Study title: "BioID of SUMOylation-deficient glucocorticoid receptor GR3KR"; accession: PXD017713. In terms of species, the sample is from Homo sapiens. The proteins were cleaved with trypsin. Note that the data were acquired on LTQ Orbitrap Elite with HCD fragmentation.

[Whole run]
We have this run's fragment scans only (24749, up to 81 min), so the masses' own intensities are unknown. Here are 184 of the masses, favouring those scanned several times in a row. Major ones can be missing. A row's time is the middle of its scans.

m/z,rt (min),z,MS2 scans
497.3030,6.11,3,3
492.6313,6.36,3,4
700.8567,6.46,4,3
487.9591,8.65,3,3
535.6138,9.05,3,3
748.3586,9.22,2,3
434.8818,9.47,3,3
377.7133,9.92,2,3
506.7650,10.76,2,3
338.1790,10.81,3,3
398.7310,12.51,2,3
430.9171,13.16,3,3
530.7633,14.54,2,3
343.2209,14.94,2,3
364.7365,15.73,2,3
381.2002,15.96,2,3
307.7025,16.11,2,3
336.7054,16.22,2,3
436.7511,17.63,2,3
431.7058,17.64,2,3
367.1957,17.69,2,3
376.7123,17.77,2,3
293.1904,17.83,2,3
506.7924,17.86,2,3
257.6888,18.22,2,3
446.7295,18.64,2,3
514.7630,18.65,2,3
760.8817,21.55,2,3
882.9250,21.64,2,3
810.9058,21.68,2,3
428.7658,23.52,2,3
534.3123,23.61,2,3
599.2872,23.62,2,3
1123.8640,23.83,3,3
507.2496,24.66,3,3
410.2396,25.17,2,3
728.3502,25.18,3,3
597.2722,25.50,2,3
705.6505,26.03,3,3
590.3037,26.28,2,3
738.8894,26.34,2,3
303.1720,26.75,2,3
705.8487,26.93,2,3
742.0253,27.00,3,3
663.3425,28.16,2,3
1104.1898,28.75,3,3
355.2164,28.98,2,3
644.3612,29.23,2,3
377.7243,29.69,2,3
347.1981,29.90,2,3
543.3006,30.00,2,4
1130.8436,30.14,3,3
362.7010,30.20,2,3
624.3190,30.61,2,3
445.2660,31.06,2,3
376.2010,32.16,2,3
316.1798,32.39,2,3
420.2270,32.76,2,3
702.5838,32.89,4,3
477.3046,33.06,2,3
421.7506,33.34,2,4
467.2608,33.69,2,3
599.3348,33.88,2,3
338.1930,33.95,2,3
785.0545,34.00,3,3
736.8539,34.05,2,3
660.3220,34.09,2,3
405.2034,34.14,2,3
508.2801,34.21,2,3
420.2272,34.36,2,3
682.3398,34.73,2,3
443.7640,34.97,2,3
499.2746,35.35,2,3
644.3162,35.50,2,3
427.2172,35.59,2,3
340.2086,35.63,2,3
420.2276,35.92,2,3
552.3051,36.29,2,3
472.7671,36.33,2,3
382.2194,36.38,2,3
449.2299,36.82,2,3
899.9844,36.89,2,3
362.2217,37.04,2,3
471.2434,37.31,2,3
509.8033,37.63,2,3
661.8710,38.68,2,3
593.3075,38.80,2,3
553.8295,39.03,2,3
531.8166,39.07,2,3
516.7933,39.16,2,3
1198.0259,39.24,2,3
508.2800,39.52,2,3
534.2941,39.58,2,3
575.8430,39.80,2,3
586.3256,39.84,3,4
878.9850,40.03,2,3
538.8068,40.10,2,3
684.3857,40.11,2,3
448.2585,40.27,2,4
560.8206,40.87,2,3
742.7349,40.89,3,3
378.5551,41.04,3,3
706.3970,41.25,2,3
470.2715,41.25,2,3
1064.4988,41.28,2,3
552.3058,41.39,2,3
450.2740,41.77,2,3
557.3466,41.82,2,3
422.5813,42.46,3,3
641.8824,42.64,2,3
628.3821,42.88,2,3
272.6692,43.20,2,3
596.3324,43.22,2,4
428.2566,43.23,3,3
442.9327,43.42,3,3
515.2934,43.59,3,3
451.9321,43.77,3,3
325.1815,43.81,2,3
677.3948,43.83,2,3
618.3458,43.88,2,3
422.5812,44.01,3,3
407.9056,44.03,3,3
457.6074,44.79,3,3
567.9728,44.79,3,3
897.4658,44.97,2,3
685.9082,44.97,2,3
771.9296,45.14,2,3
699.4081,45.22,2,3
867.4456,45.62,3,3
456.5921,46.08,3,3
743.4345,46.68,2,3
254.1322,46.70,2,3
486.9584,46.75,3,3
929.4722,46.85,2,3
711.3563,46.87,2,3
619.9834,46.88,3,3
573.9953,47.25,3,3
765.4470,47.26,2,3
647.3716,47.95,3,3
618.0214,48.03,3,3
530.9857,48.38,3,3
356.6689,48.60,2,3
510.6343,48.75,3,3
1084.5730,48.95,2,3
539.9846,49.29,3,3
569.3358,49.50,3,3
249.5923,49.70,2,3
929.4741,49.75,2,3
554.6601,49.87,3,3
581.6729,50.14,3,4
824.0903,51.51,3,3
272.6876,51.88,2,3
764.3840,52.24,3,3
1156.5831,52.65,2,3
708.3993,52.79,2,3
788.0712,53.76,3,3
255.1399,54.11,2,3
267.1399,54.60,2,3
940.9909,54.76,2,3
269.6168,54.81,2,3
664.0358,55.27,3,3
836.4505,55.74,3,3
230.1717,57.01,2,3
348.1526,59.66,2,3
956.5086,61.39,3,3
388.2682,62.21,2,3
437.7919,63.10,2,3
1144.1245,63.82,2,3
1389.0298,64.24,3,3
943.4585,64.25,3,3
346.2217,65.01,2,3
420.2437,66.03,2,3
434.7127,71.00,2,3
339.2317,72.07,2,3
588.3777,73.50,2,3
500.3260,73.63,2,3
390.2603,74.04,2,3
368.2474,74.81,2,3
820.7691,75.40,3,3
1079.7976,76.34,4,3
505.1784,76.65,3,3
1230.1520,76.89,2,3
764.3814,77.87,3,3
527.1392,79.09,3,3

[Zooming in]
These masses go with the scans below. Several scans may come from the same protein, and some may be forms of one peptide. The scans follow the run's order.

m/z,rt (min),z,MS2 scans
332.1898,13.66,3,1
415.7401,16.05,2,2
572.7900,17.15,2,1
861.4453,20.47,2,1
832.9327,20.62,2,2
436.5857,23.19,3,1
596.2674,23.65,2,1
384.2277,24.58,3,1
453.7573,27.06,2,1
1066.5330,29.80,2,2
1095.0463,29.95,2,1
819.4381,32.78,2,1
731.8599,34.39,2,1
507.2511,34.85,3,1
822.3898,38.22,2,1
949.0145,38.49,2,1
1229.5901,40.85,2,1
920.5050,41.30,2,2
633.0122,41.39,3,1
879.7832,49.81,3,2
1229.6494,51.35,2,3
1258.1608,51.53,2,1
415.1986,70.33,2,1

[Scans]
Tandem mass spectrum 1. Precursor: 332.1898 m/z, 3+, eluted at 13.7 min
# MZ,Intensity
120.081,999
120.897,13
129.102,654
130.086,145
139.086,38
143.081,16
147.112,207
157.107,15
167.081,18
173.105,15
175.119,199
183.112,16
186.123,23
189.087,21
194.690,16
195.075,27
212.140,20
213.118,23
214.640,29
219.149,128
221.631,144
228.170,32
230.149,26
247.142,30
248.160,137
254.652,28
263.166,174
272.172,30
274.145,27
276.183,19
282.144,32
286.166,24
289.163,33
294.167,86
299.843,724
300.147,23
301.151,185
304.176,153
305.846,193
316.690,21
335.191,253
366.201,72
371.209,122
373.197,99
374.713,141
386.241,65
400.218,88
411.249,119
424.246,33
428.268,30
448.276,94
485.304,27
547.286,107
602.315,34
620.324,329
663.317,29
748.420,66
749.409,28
Leading candidate: FVKGDISTK, 99%
From: Propionyl-CoA carboxylase alpha chain, mitochondrial (PCCA, P05165)
What each peak is: immonium F at 120.08 | y1-H2O at 129.10 | y1-NH3 at 130.09 | y1 at 147.11 | int. KG at 186.12 | int. ST at 189.09 | a2 at 219.15 | int. VK at 228.17 | y2-H2O at 230.15 | b2 at 247.14 | y2 at 248.16 | b5^2 at 274.15 | int. KGD at 301.15 | y3 at 335.19 | y7-NH3^2 at 366.20 | y7^2 at 374.71 | int. VKGD at 400.22 | y8^2 at 424.25 | y4 at 448.28 | b5 at 547.29 | y6-H2O at 602.32 | y6 at 620.32 | y7 at 748.42

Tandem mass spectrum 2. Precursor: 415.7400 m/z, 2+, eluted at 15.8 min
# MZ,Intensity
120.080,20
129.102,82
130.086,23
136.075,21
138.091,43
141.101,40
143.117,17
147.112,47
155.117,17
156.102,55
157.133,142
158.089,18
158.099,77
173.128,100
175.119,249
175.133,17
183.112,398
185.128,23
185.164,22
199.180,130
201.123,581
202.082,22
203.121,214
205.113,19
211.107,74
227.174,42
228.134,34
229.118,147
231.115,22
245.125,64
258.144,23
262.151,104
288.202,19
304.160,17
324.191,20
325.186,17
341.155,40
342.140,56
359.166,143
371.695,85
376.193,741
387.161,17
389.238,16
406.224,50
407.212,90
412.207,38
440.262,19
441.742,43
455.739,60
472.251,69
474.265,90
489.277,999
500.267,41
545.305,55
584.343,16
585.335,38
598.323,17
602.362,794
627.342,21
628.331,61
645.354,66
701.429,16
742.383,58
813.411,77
Leading candidate: EVIINSR, 99%
From: Propionyl-CoA carboxylase alpha chain, mitochondrial (PCCA, P05165)
What each peak is: y1-NH3 at 158.09 | y1 at 175.12 | int. II-CO at 199.18 | a2 at 201.12 | int. NS at 202.08 | b2-H2O at 211.11 | int. II at 227.17 | int. IN at 228.13 | b2 at 229.12 | y2-NH3 at 245.13 | y2 at 262.15 | b3-H2O at 324.19 | y3-NH3 at 359.17 | y3 at 376.19 | y4-NH3 at 472.25 | y4 at 489.28 | y5-NH3 at 585.34 | y5 at 602.36 | y6 at 701.43

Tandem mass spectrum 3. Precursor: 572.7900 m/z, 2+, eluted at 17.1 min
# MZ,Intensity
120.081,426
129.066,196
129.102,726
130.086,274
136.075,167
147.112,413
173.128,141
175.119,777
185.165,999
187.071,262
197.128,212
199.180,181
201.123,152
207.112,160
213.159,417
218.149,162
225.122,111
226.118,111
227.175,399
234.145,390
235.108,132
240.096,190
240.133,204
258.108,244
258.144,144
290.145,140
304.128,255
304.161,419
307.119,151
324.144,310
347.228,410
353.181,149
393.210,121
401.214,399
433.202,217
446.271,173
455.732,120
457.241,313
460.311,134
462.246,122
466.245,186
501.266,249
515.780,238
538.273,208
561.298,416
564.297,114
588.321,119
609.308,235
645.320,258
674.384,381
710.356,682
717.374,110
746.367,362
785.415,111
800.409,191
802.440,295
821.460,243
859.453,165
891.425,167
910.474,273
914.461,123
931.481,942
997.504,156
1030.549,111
Leading candidate: FSSITAHPER, 99%
From: General transcription factor 3C polypeptide 2 (GTF3C2, Q8WUA4)
What each peak is: immonium F at 120.08 | y1 at 175.12 | a2 at 207.11 | b2 at 235.11 | b3-H2O at 304.13 | y2 at 304.16 | y3 at 401.21 | y4 at 538.27 | y5 at 609.31 | y6 at 710.36 | y8 at 910.47 | y9 at 997.50

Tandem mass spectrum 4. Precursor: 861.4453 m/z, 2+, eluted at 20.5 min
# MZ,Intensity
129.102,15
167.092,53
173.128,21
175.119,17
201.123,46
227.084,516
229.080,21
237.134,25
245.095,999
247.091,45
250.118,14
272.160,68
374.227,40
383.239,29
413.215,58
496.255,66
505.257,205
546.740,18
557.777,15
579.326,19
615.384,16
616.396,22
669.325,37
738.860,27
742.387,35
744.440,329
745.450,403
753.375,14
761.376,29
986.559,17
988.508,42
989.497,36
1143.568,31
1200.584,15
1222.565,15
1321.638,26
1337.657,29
Leading candidate: TVAIH(cam)SDVDASSVHVK, 40%; anything else, 60%
From: Propionyl-CoA carboxylase alpha chain, mitochondrial (PCCA, P05165), if the peptide is right
What each peak is: y1-H2O at 129.10 | a2 at 173.13 | b2 at 201.12 | b3 at 272.16 | y3 at 383.24 | y8-NH3^2 at 413.22 | b5 at 579.33 | y12^2 at 669.33 | b14^2 at 738.86 | y14^2 at 761.38 | y11 at 1143.57 | b12-H2O at 1222.57 | b13-H2O at 1321.64 | y12 at 1337.66

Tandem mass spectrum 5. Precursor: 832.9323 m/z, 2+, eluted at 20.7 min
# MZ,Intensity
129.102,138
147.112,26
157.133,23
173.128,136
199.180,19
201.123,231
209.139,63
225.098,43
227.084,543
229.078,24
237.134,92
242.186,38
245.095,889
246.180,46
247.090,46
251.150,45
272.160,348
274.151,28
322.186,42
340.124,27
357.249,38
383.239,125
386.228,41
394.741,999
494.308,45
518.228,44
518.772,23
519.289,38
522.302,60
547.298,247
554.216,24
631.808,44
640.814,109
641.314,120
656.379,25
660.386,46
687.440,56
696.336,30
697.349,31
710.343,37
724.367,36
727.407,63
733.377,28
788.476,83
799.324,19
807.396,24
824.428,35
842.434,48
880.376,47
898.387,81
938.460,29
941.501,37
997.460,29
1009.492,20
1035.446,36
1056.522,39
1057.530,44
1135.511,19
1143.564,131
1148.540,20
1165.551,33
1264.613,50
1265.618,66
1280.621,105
Leading candidate: TVAIHSDVDASSVHVK, 99%
From: Propionyl-CoA carboxylase alpha chain, mitochondrial (PCCA, P05165)
What each peak is: y1-H2O at 129.10 | y1 at 147.11 | a2 at 173.13 | b2 at 201.12 | y2 at 246.18 | b3 at 272.16 | int. AIH at 322.19 | int. HSD at 340.12 | y3 at 383.24 | a5 at 494.31 | b5 at 522.30 | y12-H2O^2 at 631.81 | y12^2 at 640.81 | y12^2 isotope at 641.31 | y13^2 at 697.35 | b14^2 at 710.34 | b7 at 724.37 | y7 at 727.41 | y8 at 842.43 | b9 at 938.46 | y9 at 941.50 | b10 at 1009.49 | y10 at 1056.52 | y10 isotope at 1057.53 | y11 at 1143.56 | b12-H2O at 1165.55 | b13-H2O at 1264.61 | b13-H2O isotope at 1265.62 | y12 at 1280.62

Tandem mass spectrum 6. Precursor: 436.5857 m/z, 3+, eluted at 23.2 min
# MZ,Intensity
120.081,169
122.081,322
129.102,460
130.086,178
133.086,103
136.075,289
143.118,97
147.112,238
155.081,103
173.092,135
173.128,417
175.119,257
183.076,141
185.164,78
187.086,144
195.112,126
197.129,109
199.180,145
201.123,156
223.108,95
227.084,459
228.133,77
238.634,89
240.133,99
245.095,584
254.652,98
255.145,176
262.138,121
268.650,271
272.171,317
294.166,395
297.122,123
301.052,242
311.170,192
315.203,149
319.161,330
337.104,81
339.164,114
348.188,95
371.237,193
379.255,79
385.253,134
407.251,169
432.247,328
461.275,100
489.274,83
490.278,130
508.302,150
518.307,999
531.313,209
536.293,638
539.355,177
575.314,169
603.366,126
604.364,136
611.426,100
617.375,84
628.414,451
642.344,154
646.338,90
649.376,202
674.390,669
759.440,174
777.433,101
Leading candidate: RHIEIQVLGDK, 99%
From: Propionyl-CoA carboxylase alpha chain, mitochondrial (PCCA, P05165)
What each peak is: y1-H2O at 129.10 | y1-NH3 at 130.09 | y1 at 147.11 | y2 at 262.14 | b4^2 at 268.65 | b2 at 294.17 | y3 at 319.16 | a3 at 379.26 | b3 at 407.25 | y4 at 432.25 | a4 at 508.30 | y5 at 531.31 | b4 at 536.29 | y6-NH3 at 642.34 | b5 at 649.38 | b6 at 777.43

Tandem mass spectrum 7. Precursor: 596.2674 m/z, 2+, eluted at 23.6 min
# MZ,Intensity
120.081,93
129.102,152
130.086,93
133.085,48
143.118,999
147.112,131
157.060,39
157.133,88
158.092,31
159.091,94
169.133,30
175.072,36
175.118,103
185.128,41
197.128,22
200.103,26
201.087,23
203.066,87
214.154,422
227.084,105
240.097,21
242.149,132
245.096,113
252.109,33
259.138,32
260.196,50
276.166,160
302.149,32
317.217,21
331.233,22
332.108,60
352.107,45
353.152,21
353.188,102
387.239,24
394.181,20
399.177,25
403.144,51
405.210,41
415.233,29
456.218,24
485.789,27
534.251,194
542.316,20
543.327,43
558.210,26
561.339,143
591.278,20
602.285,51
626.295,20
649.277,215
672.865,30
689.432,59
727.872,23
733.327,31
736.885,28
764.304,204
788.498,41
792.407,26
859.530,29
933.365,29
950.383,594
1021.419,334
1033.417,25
Leading candidate: unknown

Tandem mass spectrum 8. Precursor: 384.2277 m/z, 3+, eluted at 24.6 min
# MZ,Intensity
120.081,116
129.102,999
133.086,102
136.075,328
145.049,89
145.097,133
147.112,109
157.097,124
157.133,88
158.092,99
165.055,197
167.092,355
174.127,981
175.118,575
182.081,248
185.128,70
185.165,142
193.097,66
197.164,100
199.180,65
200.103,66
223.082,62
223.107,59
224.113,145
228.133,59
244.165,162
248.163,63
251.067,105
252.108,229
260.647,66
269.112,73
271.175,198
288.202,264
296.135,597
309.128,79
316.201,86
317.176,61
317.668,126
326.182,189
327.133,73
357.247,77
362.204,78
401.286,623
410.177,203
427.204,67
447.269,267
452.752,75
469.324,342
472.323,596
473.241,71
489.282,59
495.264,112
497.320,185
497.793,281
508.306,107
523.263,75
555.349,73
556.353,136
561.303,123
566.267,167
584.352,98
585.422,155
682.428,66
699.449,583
Leading candidate: GVTH(cam)NIALLR, 90%
From: Propionyl-CoA carboxylase alpha chain, mitochondrial (PCCA, P05165)
What each peak is: a2 at 129.10 | b2 at 157.10 | y1-NH3 at 158.09 | y1 at 175.12 | y2-NH3 at 271.18 | y2 at 288.20 | y3 at 401.29 | int. TH(cam)N at 410.18 | y7^2 at 447.27 | y4 at 472.32 | y8-NH3^2 at 489.28 | y8^2 at 497.79 | int. TH(cam)NI at 523.26 | b5 at 566.27 | y6-NH3 at 682.43 | y6 at 699.45

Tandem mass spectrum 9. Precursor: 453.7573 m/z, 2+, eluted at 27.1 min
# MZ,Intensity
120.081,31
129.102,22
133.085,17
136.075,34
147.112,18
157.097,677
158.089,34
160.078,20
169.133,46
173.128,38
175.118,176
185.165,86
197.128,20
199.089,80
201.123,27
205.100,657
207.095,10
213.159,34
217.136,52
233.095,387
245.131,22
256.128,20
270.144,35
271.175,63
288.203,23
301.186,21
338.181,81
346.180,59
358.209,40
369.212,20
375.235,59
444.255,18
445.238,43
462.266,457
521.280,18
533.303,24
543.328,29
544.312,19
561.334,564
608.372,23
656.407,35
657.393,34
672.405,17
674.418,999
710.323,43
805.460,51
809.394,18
Leading candidate: MTLSVLSR, 65%; MTLVSLSR, 20%; anything else, 15%
From: F-actin-capping protein subunit alpha-3 (CAPZA3, Q96KX2), if the peptide is right
What each peak is (first sequence): y1-NH3 at 158.09 | int. LS-CO at 173.13 | y1 at 175.12 | int. VL-CO at 185.17 | int. LS at 201.12 | a2 at 205.10 | int. VL at 213.16 | b2 at 233.10 | b3 at 346.18 | y3-NH3 at 358.21 | y3 at 375.24 | y5-H2O at 543.33 | y5-NH3 at 544.31 | y5 at 561.33 | y6-H2O at 656.41 | y6-NH3 at 657.39 | y6 at 674.42

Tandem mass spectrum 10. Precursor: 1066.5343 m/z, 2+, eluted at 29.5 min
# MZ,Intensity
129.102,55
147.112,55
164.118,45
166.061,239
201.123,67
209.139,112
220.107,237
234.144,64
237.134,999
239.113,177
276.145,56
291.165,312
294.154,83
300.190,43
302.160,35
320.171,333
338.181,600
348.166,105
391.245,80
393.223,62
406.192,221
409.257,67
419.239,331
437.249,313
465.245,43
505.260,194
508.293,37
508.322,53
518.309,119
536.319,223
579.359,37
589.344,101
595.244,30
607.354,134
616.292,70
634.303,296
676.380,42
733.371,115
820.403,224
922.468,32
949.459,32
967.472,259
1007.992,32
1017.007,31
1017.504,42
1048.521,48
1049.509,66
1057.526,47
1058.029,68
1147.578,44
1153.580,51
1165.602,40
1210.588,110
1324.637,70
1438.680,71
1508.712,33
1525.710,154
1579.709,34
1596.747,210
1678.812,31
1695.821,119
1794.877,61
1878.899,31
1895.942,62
Leading candidate: VHTVVASNNGSVFSVEVDGSK, 99%
From: Propionyl-CoA carboxylase alpha chain, mitochondrial (PCCA, P05165)
What each peak is: y1-H2O at 129.10 | y1 at 147.11 | int. TV at 201.12 | a2 at 209.14 | y2 at 234.14 | b2 at 237.13 | int. HT at 239.11 | y3 at 291.17 | int. TVV at 300.19 | b3-H2O at 320.17 | b3 at 338.18 | y4 at 406.19 | a4 at 409.26 | b4-H2O at 419.24 | b4 at 437.25 | y5 at 505.26 | a5 at 508.32 | b5-H2O at 518.31 | b5 at 536.32 | a6 at 579.36 | b6-H2O at 589.34 | b6 at 607.35 | y6-H2O at 616.29 | y6 at 634.30 | b7-H2O at 676.38 | y7 at 733.37 | y8 at 820.40 | b9 at 922.47 | y9-H2O at 949.46 | y9 at 967.47 | y20-H2O^2 at 1007.99 | y20^2 at 1017.01 | y20^2 isotope at 1017.50 | b11-H2O at 1048.52 | p-H2O^2 at 1057.53 | p-H2O^2 isotope at 1058.03 | b12-H2O at 1147.58 | y11 at 1153.58 | b12 at 1165.60 | y12 at 1210.59 | y13 at 1324.64 | y14 at 1438.68 | y15 at 1525.71 | y16-NH3 at 1579.71 | y16 at 1596.75 | y17 at 1695.82 | y18 at 1794.88 | y19-NH3 at 1878.90 | y19 at 1895.94

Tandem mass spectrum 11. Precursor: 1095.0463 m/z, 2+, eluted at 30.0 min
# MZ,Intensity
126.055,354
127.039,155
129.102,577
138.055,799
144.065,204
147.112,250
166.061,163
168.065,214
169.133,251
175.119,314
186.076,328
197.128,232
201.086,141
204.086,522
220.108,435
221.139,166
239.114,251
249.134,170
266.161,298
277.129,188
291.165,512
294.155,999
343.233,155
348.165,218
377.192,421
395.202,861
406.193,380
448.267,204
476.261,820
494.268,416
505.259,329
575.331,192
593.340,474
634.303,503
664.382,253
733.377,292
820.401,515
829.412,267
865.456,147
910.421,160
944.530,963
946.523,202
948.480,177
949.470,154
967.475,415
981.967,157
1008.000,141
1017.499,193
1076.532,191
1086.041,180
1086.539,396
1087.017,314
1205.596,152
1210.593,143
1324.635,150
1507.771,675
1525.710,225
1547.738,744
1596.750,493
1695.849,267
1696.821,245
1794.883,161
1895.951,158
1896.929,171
Relative to scan 10, the neutral mass is about 57.02 Da heavier. Shared peaks include scan 10's y8, y9, y12, y13, y15, y16, y18 and y19. Shifted by that mass: scan 10's b2 to 294.16, b3 to 395.20, b4 to 494.27, b5 to 593.34, b6 to 664.38.
Leading candidate: (cam)-VHTVVASNNGSVFSVEVDGSK, 55%; VH(cam)TVVASNNGSVFSVEVDGSK, 20%; anything else, 25%
From: Propionyl-CoA carboxylase alpha chain, mitochondrial (PCCA, P05165), if the peptide is right
What each peak is (first sequence): a1 at 129.10 | y1 at 147.11 | int. HT at 239.11 | a2 at 266.16 | y3 at 291.17 | b2 at 294.16 | b3-H2O at 377.19 | b3 at 395.20 | y4 at 406.19 | b4-H2O at 476.26 | b4 at 494.27 | y5 at 505.26 | b5-H2O at 575.33 | b5 at 593.34 | y6 at 634.30 | b6 at 664.38 | y7 at 733.38 | y8 at 820.40 | b8 at 865.46 | y19^2 at 948.48 | y9-H2O at 949.47 | y9 at 967.48 | y20-H2O^2 at 1008.00 | p-H2O^2 at 1086.04 | p-NH3^2 at 1086.54 | b12-NH3 at 1205.60 | y12 at 1210.59 | y13 at 1324.64 | y15 at 1525.71 | y16 at 1596.75 | y18 at 1794.88 | y19 at 1895.95

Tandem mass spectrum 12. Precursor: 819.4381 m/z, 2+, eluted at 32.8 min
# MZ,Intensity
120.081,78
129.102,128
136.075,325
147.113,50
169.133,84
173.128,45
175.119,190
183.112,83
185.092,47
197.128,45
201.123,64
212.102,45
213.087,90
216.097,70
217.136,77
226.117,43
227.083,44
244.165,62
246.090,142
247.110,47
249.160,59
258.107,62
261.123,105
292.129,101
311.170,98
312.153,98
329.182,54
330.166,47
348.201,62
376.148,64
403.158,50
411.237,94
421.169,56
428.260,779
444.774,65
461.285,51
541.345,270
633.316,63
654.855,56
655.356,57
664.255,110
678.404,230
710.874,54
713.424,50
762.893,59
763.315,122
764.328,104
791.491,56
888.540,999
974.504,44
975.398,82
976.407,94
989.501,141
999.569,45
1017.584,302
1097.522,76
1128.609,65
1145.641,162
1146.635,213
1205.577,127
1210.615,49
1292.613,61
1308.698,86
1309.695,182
Leading candidate: LSQ(deam)YQEPLHLPGVR, 65%; LSQYQ(deam)EPLHLPGVR, 30%
From: Propionyl-CoA carboxylase alpha chain, mitochondrial (PCCA, P05165)
What each peak is (first sequence): immonium Y at 136.08 | a2 at 173.13 | y1 at 175.12 | b2-H2O at 183.11 | b2 at 201.12 | int. QE at 258.11 | int. YQ at 292.13 | b3-H2O at 312.15 | b3 at 330.17 | int. PLH at 348.20 | y4-NH3 at 411.24 | int. Q(deam)YQ at 421.17 | y4 at 428.26 | y8^2 at 444.77 | int. PLHL at 461.29 | y5 at 541.35 | y11^2 at 654.86 | y11^2 isotope at 655.36 | y6 at 678.40 | y13^2 at 762.89 | y7 at 791.49 | y8 at 888.54 | y9-H2O at 999.57 | y9 at 1017.58 | b9 at 1097.52 | y10-NH3 at 1128.61 | y10 at 1145.64 | y10 isotope at 1146.64 | b10 at 1210.62 | y11 at 1308.70

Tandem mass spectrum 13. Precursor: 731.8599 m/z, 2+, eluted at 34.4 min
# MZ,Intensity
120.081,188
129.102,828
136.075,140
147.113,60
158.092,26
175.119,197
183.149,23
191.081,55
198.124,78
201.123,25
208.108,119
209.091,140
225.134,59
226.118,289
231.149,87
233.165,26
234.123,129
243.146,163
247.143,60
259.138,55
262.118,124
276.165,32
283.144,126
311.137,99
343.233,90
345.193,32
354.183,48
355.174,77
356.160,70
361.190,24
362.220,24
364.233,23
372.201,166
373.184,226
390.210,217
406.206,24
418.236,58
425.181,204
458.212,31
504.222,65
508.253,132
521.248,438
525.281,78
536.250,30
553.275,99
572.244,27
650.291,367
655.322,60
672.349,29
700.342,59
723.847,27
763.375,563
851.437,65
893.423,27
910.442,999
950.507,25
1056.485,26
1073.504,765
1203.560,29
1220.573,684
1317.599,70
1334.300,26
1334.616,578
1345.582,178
Leading candidate: KNFYFLEMNTR, 99%
From: Propionyl-CoA carboxylase alpha chain, mitochondrial (PCCA, P05165)
What each peak is: immonium F at 120.08 | immonium Y at 136.08 | y1-NH3 at 158.09 | y1 at 175.12 | b2-H2O at 225.13 | b2-NH3 at 226.12 | int. NF-CO at 234.12 | b2 at 243.15 | y2-NH3 at 259.14 | int. NF at 262.12 | y2 at 276.17 | int. FY-CO at 283.14 | int. FY at 311.14 | a3 at 362.22 | b3-H2O at 372.20 | b3-NH3 at 373.18 | b3 at 390.21 | int. NFY at 425.18 | y4-NH3 at 504.22 | y4 at 521.25 | a4 at 525.28 | b4-NH3 at 536.25 | b4 at 553.28 | y5 at 650.29 | a5 at 672.35 | b5 at 700.34 | y6 at 763.38 | y7-NH3 at 893.42 | y7 at 910.44 | b8-NH3 at 1056.49 | b8 at 1073.50 | y9 at 1220.57 | y10-NH3 at 1317.60 | y10 at 1334.62

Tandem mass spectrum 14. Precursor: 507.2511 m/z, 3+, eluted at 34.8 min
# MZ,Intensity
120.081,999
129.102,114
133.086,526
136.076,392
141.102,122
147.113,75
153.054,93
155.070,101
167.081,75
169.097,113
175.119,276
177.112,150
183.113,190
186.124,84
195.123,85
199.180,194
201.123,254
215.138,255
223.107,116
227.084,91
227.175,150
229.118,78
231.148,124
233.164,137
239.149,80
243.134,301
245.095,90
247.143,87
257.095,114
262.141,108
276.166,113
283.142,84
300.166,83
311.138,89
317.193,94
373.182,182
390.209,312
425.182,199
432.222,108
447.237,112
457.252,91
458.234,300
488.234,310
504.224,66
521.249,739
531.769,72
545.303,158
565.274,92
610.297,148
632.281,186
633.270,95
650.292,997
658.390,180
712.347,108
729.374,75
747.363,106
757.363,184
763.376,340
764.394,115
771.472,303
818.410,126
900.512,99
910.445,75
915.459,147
Against scan 13, the neutral mass is about 57.03 Da heavier. The peaks in common include scan 13's y1, y2, y4, y5, y6 and y7. Moved by the same mass: that scan's b2 to 300.17, b3 to 447.24, b4 to 610.30, b5 to 757.36.
Leading candidate: (cam)-KNFYFLEMNTR, 85%; anything else, 15%
From: Propionyl-CoA carboxylase alpha chain, mitochondrial (PCCA, P05165)
What each peak is: immonium F at 120.08 | immonium Y at 136.08 | y1 at 175.12 | b1 at 186.12 | int. LE-CO at 215.14 | int. LE at 243.13 | y2 at 276.17 | b2-NH3 at 283.14 | b2 at 300.17 | int. FY at 311.14 | y3-NH3 at 373.18 | y3 at 390.21 | int. NFY at 425.18 | b3 at 447.24 | y4-NH3 at 504.22 | y4 at 521.25 | b4 at 610.30 | y5-H2O at 632.28 | y5-NH3 at 633.27 | y5 at 650.29 | a5 at 729.37 | b5 at 757.36 | y6 at 763.38 | y7 at 910.45

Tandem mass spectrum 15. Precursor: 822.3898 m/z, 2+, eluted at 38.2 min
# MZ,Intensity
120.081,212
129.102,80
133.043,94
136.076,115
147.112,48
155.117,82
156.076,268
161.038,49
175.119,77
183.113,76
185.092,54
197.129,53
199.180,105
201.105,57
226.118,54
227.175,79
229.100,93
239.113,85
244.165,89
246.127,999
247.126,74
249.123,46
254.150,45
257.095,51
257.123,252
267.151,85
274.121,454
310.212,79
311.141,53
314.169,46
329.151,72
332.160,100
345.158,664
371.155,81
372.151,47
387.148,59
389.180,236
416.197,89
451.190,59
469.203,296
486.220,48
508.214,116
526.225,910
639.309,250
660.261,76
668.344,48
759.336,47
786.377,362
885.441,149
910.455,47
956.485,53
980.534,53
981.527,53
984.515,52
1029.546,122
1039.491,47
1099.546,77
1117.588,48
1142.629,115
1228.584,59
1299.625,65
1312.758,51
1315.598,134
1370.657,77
Leading candidate: C(cam)LAAEDVVFIGPDTH, 99%
From: Propionyl-CoA carboxylase alpha chain, mitochondrial (PCCA, P05165)
What each peak is: immonium F at 120.08 | a1 at 133.04 | y1 at 156.08 | y2-H2O at 239.11 | a2 at 246.13 | y2 at 257.12 | b2 at 274.12 | int. DVV at 314.17 | b3 at 345.16 | int. GPDT at 371.16 | y3 at 372.15 | int. AAED at 387.15 | b4 at 416.20 | y4-H2O at 451.19 | y4 at 469.20 | y5-H2O at 508.21 | y5 at 526.23 | y6 at 639.31 | b6 at 660.26 | b7 at 759.34 | y7 at 786.38 | y8 at 885.44 | y9 at 984.52 | y10 at 1099.55 | y11 at 1228.58 | y12 at 1299.63 | y13 at 1370.66

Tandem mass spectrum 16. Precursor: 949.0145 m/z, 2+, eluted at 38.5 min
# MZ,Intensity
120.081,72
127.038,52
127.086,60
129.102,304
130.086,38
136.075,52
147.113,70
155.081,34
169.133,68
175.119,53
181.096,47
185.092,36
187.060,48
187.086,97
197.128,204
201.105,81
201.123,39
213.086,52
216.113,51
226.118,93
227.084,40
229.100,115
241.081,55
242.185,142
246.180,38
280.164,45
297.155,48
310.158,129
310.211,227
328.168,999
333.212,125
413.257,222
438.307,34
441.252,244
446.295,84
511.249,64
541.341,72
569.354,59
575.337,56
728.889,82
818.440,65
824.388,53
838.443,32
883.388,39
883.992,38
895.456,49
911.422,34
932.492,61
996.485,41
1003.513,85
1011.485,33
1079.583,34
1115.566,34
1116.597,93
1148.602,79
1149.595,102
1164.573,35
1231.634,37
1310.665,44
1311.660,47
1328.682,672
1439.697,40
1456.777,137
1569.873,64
Leading candidate: MPVIKPDIANWE(cam)LSVK, 55%; anything else, 45%
From: Propionyl-CoA carboxylase alpha chain, mitochondrial (PCCA, P05165), if the peptide is right
What each peak is: y1-H2O at 129.10 | y1-NH3 at 130.09 | y1 at 147.11 | int. PV-CO at 169.13 | int. PD-CO at 185.09 | int. PV at 197.13 | a2 at 201.11 | int. LS at 201.12 | int. PD at 213.09 | b2 at 229.10 | int. IK at 242.19 | y2 at 246.18 | b3-H2O at 310.16 | int. PVI at 310.21 | b3 at 328.17 | y3 at 333.21 | a4 at 413.26 | int. PVIK at 438.31 | b4 at 441.25 | y4 at 446.30 | int. PDIAN at 511.25 | b5 at 569.35 | y12^2 at 728.89 | y6 at 818.44 | y7 at 932.49 | y8 at 1003.51 | b10 at 1079.58 | y9 at 1116.60 | y10 at 1231.63 | y11-H2O at 1310.67 | y11-NH3 at 1311.66 | y11 at 1328.68 | y12 at 1456.78 | y13 at 1569.87

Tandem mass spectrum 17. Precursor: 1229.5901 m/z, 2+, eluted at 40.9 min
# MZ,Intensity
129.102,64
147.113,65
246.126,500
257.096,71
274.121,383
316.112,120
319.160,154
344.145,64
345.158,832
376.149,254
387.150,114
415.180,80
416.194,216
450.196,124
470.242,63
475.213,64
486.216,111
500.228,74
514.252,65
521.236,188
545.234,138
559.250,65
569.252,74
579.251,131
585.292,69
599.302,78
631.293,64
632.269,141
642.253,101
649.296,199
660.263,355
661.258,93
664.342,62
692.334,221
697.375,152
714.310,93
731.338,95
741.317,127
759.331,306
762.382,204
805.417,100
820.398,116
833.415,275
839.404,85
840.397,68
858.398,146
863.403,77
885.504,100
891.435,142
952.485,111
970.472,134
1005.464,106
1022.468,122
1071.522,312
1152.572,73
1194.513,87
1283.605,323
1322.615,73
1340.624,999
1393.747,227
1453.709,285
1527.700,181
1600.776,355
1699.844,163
Relative to scan 15, the neutral mass is about 814.40 Da heavier. The peaks in common include that scan's b2, b3, b4, b6 and b7. Shifted by that mass: that scan's y1 to 970.47 (y9 here), y2 to 1071.52 (y10 here), y4 to 1283.61 (y12 here), y5 to 1340.62 (y13 here), y6 to 1453.71 (y14 here).
Leading candidate: C(cam)LAAEDVVFIGPDTHAIQAMGDK, 99%
From: Propionyl-CoA carboxylase alpha chain, mitochondrial (PCCA, P05165)
What each peak is: y1-H2O at 129.10 | y1 at 147.11 | a2 at 246.13 | b2 at 274.12 | int. AED at 316.11 | y3 at 319.16 | int. EDV at 344.15 | b3 at 345.16 | int. AAED at 387.15 | int. AEDV at 415.18 | b4 at 416.19 | y4 at 450.20 | y5 at 521.24 | b5 at 545.23 | y6-NH3 at 632.27 | b6-H2O at 642.25 | y6 at 649.30 | b6 at 660.26 | a7 at 731.34 | b7-H2O at 741.32 | b7 at 759.33 | y7 at 762.38 | y8 at 833.42 | b8-H2O at 840.40 | b8 at 858.40 | y17-NH3^2 at 891.44 | y9 at 970.47 | b9 at 1005.46 | y10 at 1071.52 | y12 at 1283.61 | y13-H2O at 1322.62 | y13 at 1340.62 | y14 at 1453.71 | y15 at 1600.78 | y16 at 1699.84

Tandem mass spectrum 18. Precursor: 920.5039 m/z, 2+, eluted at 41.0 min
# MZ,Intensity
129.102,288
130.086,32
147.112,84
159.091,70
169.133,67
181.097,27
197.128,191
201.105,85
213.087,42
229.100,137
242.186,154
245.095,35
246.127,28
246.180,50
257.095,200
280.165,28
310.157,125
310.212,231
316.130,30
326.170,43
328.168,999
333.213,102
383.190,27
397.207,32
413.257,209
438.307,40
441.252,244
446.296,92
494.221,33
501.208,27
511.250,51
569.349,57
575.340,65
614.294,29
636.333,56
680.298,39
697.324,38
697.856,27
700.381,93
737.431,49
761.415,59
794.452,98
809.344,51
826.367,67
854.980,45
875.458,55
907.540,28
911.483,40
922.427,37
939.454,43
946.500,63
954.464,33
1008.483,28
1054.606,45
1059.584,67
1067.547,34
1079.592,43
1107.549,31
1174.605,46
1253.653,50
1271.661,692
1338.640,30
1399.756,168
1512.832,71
Leading candidate: MPVIKPDIANWELSVK, 99%
From: Propionyl-CoA carboxylase alpha chain, mitochondrial (PCCA, P05165)
What each peak is: y1-H2O at 129.10 | y1-NH3 at 130.09 | y1 at 147.11 | immonium W at 159.09 | int. PV-CO at 169.13 | int. PV at 197.13 | a2 at 201.11 | int. PD at 213.09 | b2 at 229.10 | int. IK at 242.19 | y2 at 246.18 | b3-H2O at 310.16 | int. PVI at 310.21 | int. WE at 316.13 | int. PDI at 326.17 | b3 at 328.17 | y3 at 333.21 | int. PDIA at 397.21 | a4 at 413.26 | int. PVIK at 438.31 | b4 at 441.25 | y4 at 446.30 | int. ANWE at 501.21 | int. PDIAN at 511.25 | b5 at 569.35 | y5 at 575.34 | y11^2 at 636.33 | int. PDIANW at 697.32 | b12^2 at 697.86 | y12^2 at 700.38 | y6 at 761.42 | y15^2 at 854.98 | y7 at 875.46 | y8 at 946.50 | y9 at 1059.58 | b10 at 1079.59 | y10 at 1174.61 | y11-H2O at 1253.65 | y11 at 1271.66 | y12 at 1399.76 | y13 at 1512.83

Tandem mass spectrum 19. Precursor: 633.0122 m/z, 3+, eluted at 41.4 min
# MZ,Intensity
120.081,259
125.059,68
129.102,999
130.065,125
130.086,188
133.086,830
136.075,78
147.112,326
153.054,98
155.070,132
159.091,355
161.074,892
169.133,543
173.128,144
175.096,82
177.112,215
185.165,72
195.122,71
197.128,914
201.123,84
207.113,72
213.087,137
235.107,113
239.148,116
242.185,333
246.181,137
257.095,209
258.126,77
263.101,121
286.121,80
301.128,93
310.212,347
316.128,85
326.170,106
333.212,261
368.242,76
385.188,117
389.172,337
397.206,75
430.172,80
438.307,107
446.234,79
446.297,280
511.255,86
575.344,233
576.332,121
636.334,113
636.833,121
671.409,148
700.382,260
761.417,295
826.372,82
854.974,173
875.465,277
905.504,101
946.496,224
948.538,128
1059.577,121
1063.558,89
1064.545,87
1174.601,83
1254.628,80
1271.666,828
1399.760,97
Against scan 18, the neutral mass is about 57.02 Da heavier. Recurring here: scan 18's y8, y9, y10, y11, y11^2, y12, y12^2 and y15^2. Shifted by that mass: scan 18's b2 to 286.12, b3 to 385.19.
Leading candidate: (cam)-MPVIKPDIANWELSVK, 85%; anything else, 15%
From: Propionyl-CoA carboxylase alpha chain, mitochondrial (PCCA, P05165)
What each peak is: y1-H2O at 129.10 | y1-NH3 at 130.09 | y1 at 147.11 | immonium W at 159.09 | a1 at 161.07 | int. PV-CO at 169.13 | int. LS-CO at 173.13 | int. PV at 197.13 | int. LS at 201.12 | int. PD at 213.09 | int. IK at 242.19 | y2 at 246.18 | a2 at 258.13 | b2 at 286.12 | int. NW at 301.13 | int. PVI at 310.21 | int. WE at 316.13 | int. PDI at 326.17 | y3 at 333.21 | b3 at 385.19 | int. PDIA at 397.21 | int. NWE at 430.17 | int. PVIK at 438.31 | y4 at 446.30 | y5 at 575.34 | y11^2 at 636.33 | y11^2 isotope at 636.83 | y12^2 at 700.38 | y6 at 761.42 | y15^2 at 854.97 | y7 at 875.47 | y8 at 946.50 | y9 at 1059.58 | y10 at 1174.60 | y11-NH3 at 1254.63 | y11 at 1271.67 | y12 at 1399.76

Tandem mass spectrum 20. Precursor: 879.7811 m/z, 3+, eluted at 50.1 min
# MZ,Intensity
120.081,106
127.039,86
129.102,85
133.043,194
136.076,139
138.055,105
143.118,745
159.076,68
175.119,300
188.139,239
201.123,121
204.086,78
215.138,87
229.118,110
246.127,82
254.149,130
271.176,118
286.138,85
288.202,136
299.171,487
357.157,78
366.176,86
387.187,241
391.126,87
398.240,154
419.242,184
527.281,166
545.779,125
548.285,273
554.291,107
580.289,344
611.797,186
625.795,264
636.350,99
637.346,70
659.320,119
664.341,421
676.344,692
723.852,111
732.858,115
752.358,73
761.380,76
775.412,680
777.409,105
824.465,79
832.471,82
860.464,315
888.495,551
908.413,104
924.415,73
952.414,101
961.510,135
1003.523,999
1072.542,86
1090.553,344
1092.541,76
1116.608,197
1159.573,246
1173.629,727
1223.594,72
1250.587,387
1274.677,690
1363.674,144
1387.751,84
Leading candidate: (cam)-LQVEHPVTEC(cam)ITGLDLVQEMIR, 75%; anything else, 25%
From: Propionyl-CoA carboxylase alpha chain, mitochondrial (PCCA, P05165), if the peptide is right
What each peak is: immonium C(cam) at 133.04 | a1 at 143.12 | int. TG at 159.08 | y1 at 175.12 | int. VT at 201.12 | int. IT at 215.14 | int. VE at 229.12 | a2 at 271.18 | int. GLD at 286.14 | y2 at 288.20 | b2 at 299.17 | int. VEH at 366.18 | int. TGLD at 387.19 | int. TEC(cam) at 391.13 | b3 at 398.24 | y3 at 419.24 | b4 at 527.28 | b9^2 at 545.78 | y4 at 548.29 | b10^2 at 625.80 | a5 at 636.35 | y5-NH3 at 659.32 | b5 at 664.34 | y5 at 676.34 | b12-H2O^2 at 723.85 | b12^2 at 732.86 | y6 at 775.41 | a7 at 832.47 | b7 at 860.46 | y7 at 888.50 | b8 at 961.51 | y8 at 1003.52 | b9-H2O at 1072.54 | b9 at 1090.55 | y9 at 1116.61 | y10 at 1173.63 | b21-NH3^2 at 1223.59 | b10 at 1250.59 | y11 at 1274.68 | b11 at 1363.67 | y12 at 1387.75

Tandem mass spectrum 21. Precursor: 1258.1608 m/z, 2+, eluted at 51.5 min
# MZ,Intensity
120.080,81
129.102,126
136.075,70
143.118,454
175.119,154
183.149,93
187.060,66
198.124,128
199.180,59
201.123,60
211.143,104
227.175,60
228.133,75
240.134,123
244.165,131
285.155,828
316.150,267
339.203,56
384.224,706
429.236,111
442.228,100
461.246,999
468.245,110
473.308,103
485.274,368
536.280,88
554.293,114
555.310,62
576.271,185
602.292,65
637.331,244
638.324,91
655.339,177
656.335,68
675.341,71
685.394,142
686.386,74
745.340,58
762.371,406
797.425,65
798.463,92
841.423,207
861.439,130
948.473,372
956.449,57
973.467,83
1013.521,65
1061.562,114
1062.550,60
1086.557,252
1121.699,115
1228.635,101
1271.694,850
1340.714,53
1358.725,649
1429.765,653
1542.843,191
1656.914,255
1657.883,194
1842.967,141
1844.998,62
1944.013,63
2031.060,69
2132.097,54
Leading candidate: (cam)-LNVTSTWNLASPLLSVSVDGTQR, 70%; anything else, 30%
From: Propionyl-CoA carboxylase alpha chain, mitochondrial (PCCA, P05165), if the peptide is right
What each peak is: a1 at 143.12 | y1 at 175.12 | int. PL-CO at 183.15 | int. LL-CO at 199.18 | int. VT at 201.12 | int. PL at 211.14 | int. LL at 227.18 | int. NL at 228.13 | b2 at 285.16 | b3 at 384.22 | y4 at 461.25 | b4-NH3 at 468.25 | b4 at 485.27 | b5-H2O at 554.29 | y5 at 576.27 | b6-H2O at 655.34 | y6 at 675.34 | y7-NH3 at 745.34 | y7 at 762.37 | b7-H2O at 841.42 | y8 at 861.44 | y9 at 948.47 | b8-NH3 at 956.45 | b8 at 973.47 | y10 at 1061.56 | b9 at 1086.56 | y12 at 1271.69 | y13-H2O at 1340.71 | y13 at 1358.73 | y14 at 1429.77 | y15 at 1542.84 | y17 at 1842.97 | y18 at 1944.01 | y19 at 2031.06 | y20 at 2132.10

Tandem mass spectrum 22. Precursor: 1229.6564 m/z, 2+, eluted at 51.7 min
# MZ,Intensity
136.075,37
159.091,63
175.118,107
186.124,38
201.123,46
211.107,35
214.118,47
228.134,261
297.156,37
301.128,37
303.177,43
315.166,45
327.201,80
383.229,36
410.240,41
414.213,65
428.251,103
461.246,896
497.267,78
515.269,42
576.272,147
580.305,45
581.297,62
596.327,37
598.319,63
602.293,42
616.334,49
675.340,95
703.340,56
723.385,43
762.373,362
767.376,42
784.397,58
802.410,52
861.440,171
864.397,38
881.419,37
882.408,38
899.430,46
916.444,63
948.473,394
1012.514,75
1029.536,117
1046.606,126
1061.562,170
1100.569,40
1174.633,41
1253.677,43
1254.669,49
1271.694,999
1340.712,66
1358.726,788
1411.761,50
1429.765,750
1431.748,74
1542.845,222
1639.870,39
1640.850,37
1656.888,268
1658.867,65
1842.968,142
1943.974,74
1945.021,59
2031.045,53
Leading candidate: LNVTSTWNLASPLLSVSVDGTQR, 90%
From: Propionyl-CoA carboxylase alpha chain, mitochondrial (PCCA, P05165)
What each peak is: immonium W at 159.09 | y1 at 175.12 | int. NV-CO at 186.12 | int. VT at 201.12 | b2-NH3 at 211.11 | int. NV at 214.12 | b2 at 228.13 | int. NVT-H2O at 297.16 | int. WN at 301.13 | y2 at 303.18 | int. NVT at 315.17 | b3 at 327.20 | b4-H2O at 410.24 | int. WNL at 414.21 | b4 at 428.25 | y4 at 461.25 | b5-H2O at 497.27 | y5 at 576.27 | b6-H2O at 598.32 | b6 at 616.33 | y6 at 675.34 | y7 at 762.37 | b7-H2O at 784.40 | b7 at 802.41 | y8 at 861.44 | b8-NH3 at 899.43 | b8 at 916.44 | y9 at 948.47 | b9-NH3 at 1012.51 | b9 at 1029.54 | y10 at 1061.56 | b10 at 1100.57 | y11 at 1174.63 | y12-H2O at 1253.68 | y12-NH3 at 1254.67 | y12 at 1271.69 | y13-H2O at 1340.71 | y13 at 1358.73 | y14-H2O at 1411.76 | y14 at 1429.77 | y15 at 1542.85 | y16-NH3 at 1639.87 | y16 at 1656.89 | y17 at 1842.97 | y19 at 2031.05

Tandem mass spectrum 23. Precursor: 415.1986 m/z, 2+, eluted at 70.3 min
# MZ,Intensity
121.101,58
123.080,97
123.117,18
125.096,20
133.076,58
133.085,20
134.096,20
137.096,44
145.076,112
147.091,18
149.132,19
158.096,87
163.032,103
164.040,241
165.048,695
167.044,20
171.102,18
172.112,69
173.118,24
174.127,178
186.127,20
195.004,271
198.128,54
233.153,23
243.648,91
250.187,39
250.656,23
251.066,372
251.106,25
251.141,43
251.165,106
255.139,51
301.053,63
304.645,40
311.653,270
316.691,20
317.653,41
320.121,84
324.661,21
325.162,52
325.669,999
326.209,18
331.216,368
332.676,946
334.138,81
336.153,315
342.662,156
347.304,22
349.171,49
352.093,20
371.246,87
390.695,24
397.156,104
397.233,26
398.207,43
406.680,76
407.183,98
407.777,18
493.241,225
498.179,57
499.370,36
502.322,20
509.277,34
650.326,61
Leading candidate: no reliable match

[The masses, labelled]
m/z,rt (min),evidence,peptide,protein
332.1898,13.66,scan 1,FVKGDISTK,PCCA
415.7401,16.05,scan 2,EVIINSR,PCCA
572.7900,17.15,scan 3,FSSITAHPER,GTF3C2
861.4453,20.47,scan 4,TVAIH(cam)SDVDASSVHVK (only a guess),"PCCA, if the peptide is right"
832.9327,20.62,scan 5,TVAIHSDVDASSVHVK,PCCA
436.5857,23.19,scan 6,RHIEIQVLGDK,PCCA
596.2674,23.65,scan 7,no label,-
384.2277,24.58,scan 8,GVTH(cam)NIALLR,PCCA
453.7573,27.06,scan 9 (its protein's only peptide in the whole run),MTLSVLSR (uncertain),"CAPZA3, if the peptide is right (rests on one peptide)"
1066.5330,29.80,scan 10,VHTVVASNNGSVFSVEVDGSK,PCCA
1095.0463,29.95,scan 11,(cam)-VHTVVASNNGSVFSVEVDGSK (uncertain),"PCCA, if the peptide is right"
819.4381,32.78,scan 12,LSQ(deam)YQEPLHLPGVR (site uncertain),PCCA
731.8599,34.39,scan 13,KNFYFLEMNTR,PCCA
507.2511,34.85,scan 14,(cam)-KNFYFLEMNTR,PCCA
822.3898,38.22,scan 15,C(cam)LAAEDVVFIGPDTH,PCCA
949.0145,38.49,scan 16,MPVIKPDIANWE(cam)LSVK (uncertain),"PCCA, if the peptide is right"
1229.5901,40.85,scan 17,C(cam)LAAEDVVFIGPDTHAIQAMGDK,PCCA
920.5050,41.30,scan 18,MPVIKPDIANWELSVK,PCCA
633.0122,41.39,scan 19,(cam)-MPVIKPDIANWELSVK,PCCA
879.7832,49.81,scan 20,(cam)-LQVEHPVTEC(cam)ITGLDLVQEMIR (uncertain),"PCCA, if the peptide is right"
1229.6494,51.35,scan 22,LNVTSTWNLASPLLSVSVDGTQR,PCCA
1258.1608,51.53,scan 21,(cam)-LNVTSTWNLASPLLSVSVDGTQR (uncertain),"PCCA, if the peptide is right"
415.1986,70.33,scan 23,no label,-

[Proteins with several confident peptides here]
- Scans 1, 2, 5, 6, 8, 10, 12, 13, 14, 15, 17, 18, 19 and 22: 12 peptides of Propionyl-CoA carboxylase alpha chain, mitochondrial (PCCA, P05165). These scans cover residues 89-104, 155-177, 268-278, 343-353, 417-430, 477-502, 549-564 and 569-612 of its 728 residues. Scans 4, 11, 16, 20 and 21 may belong here too.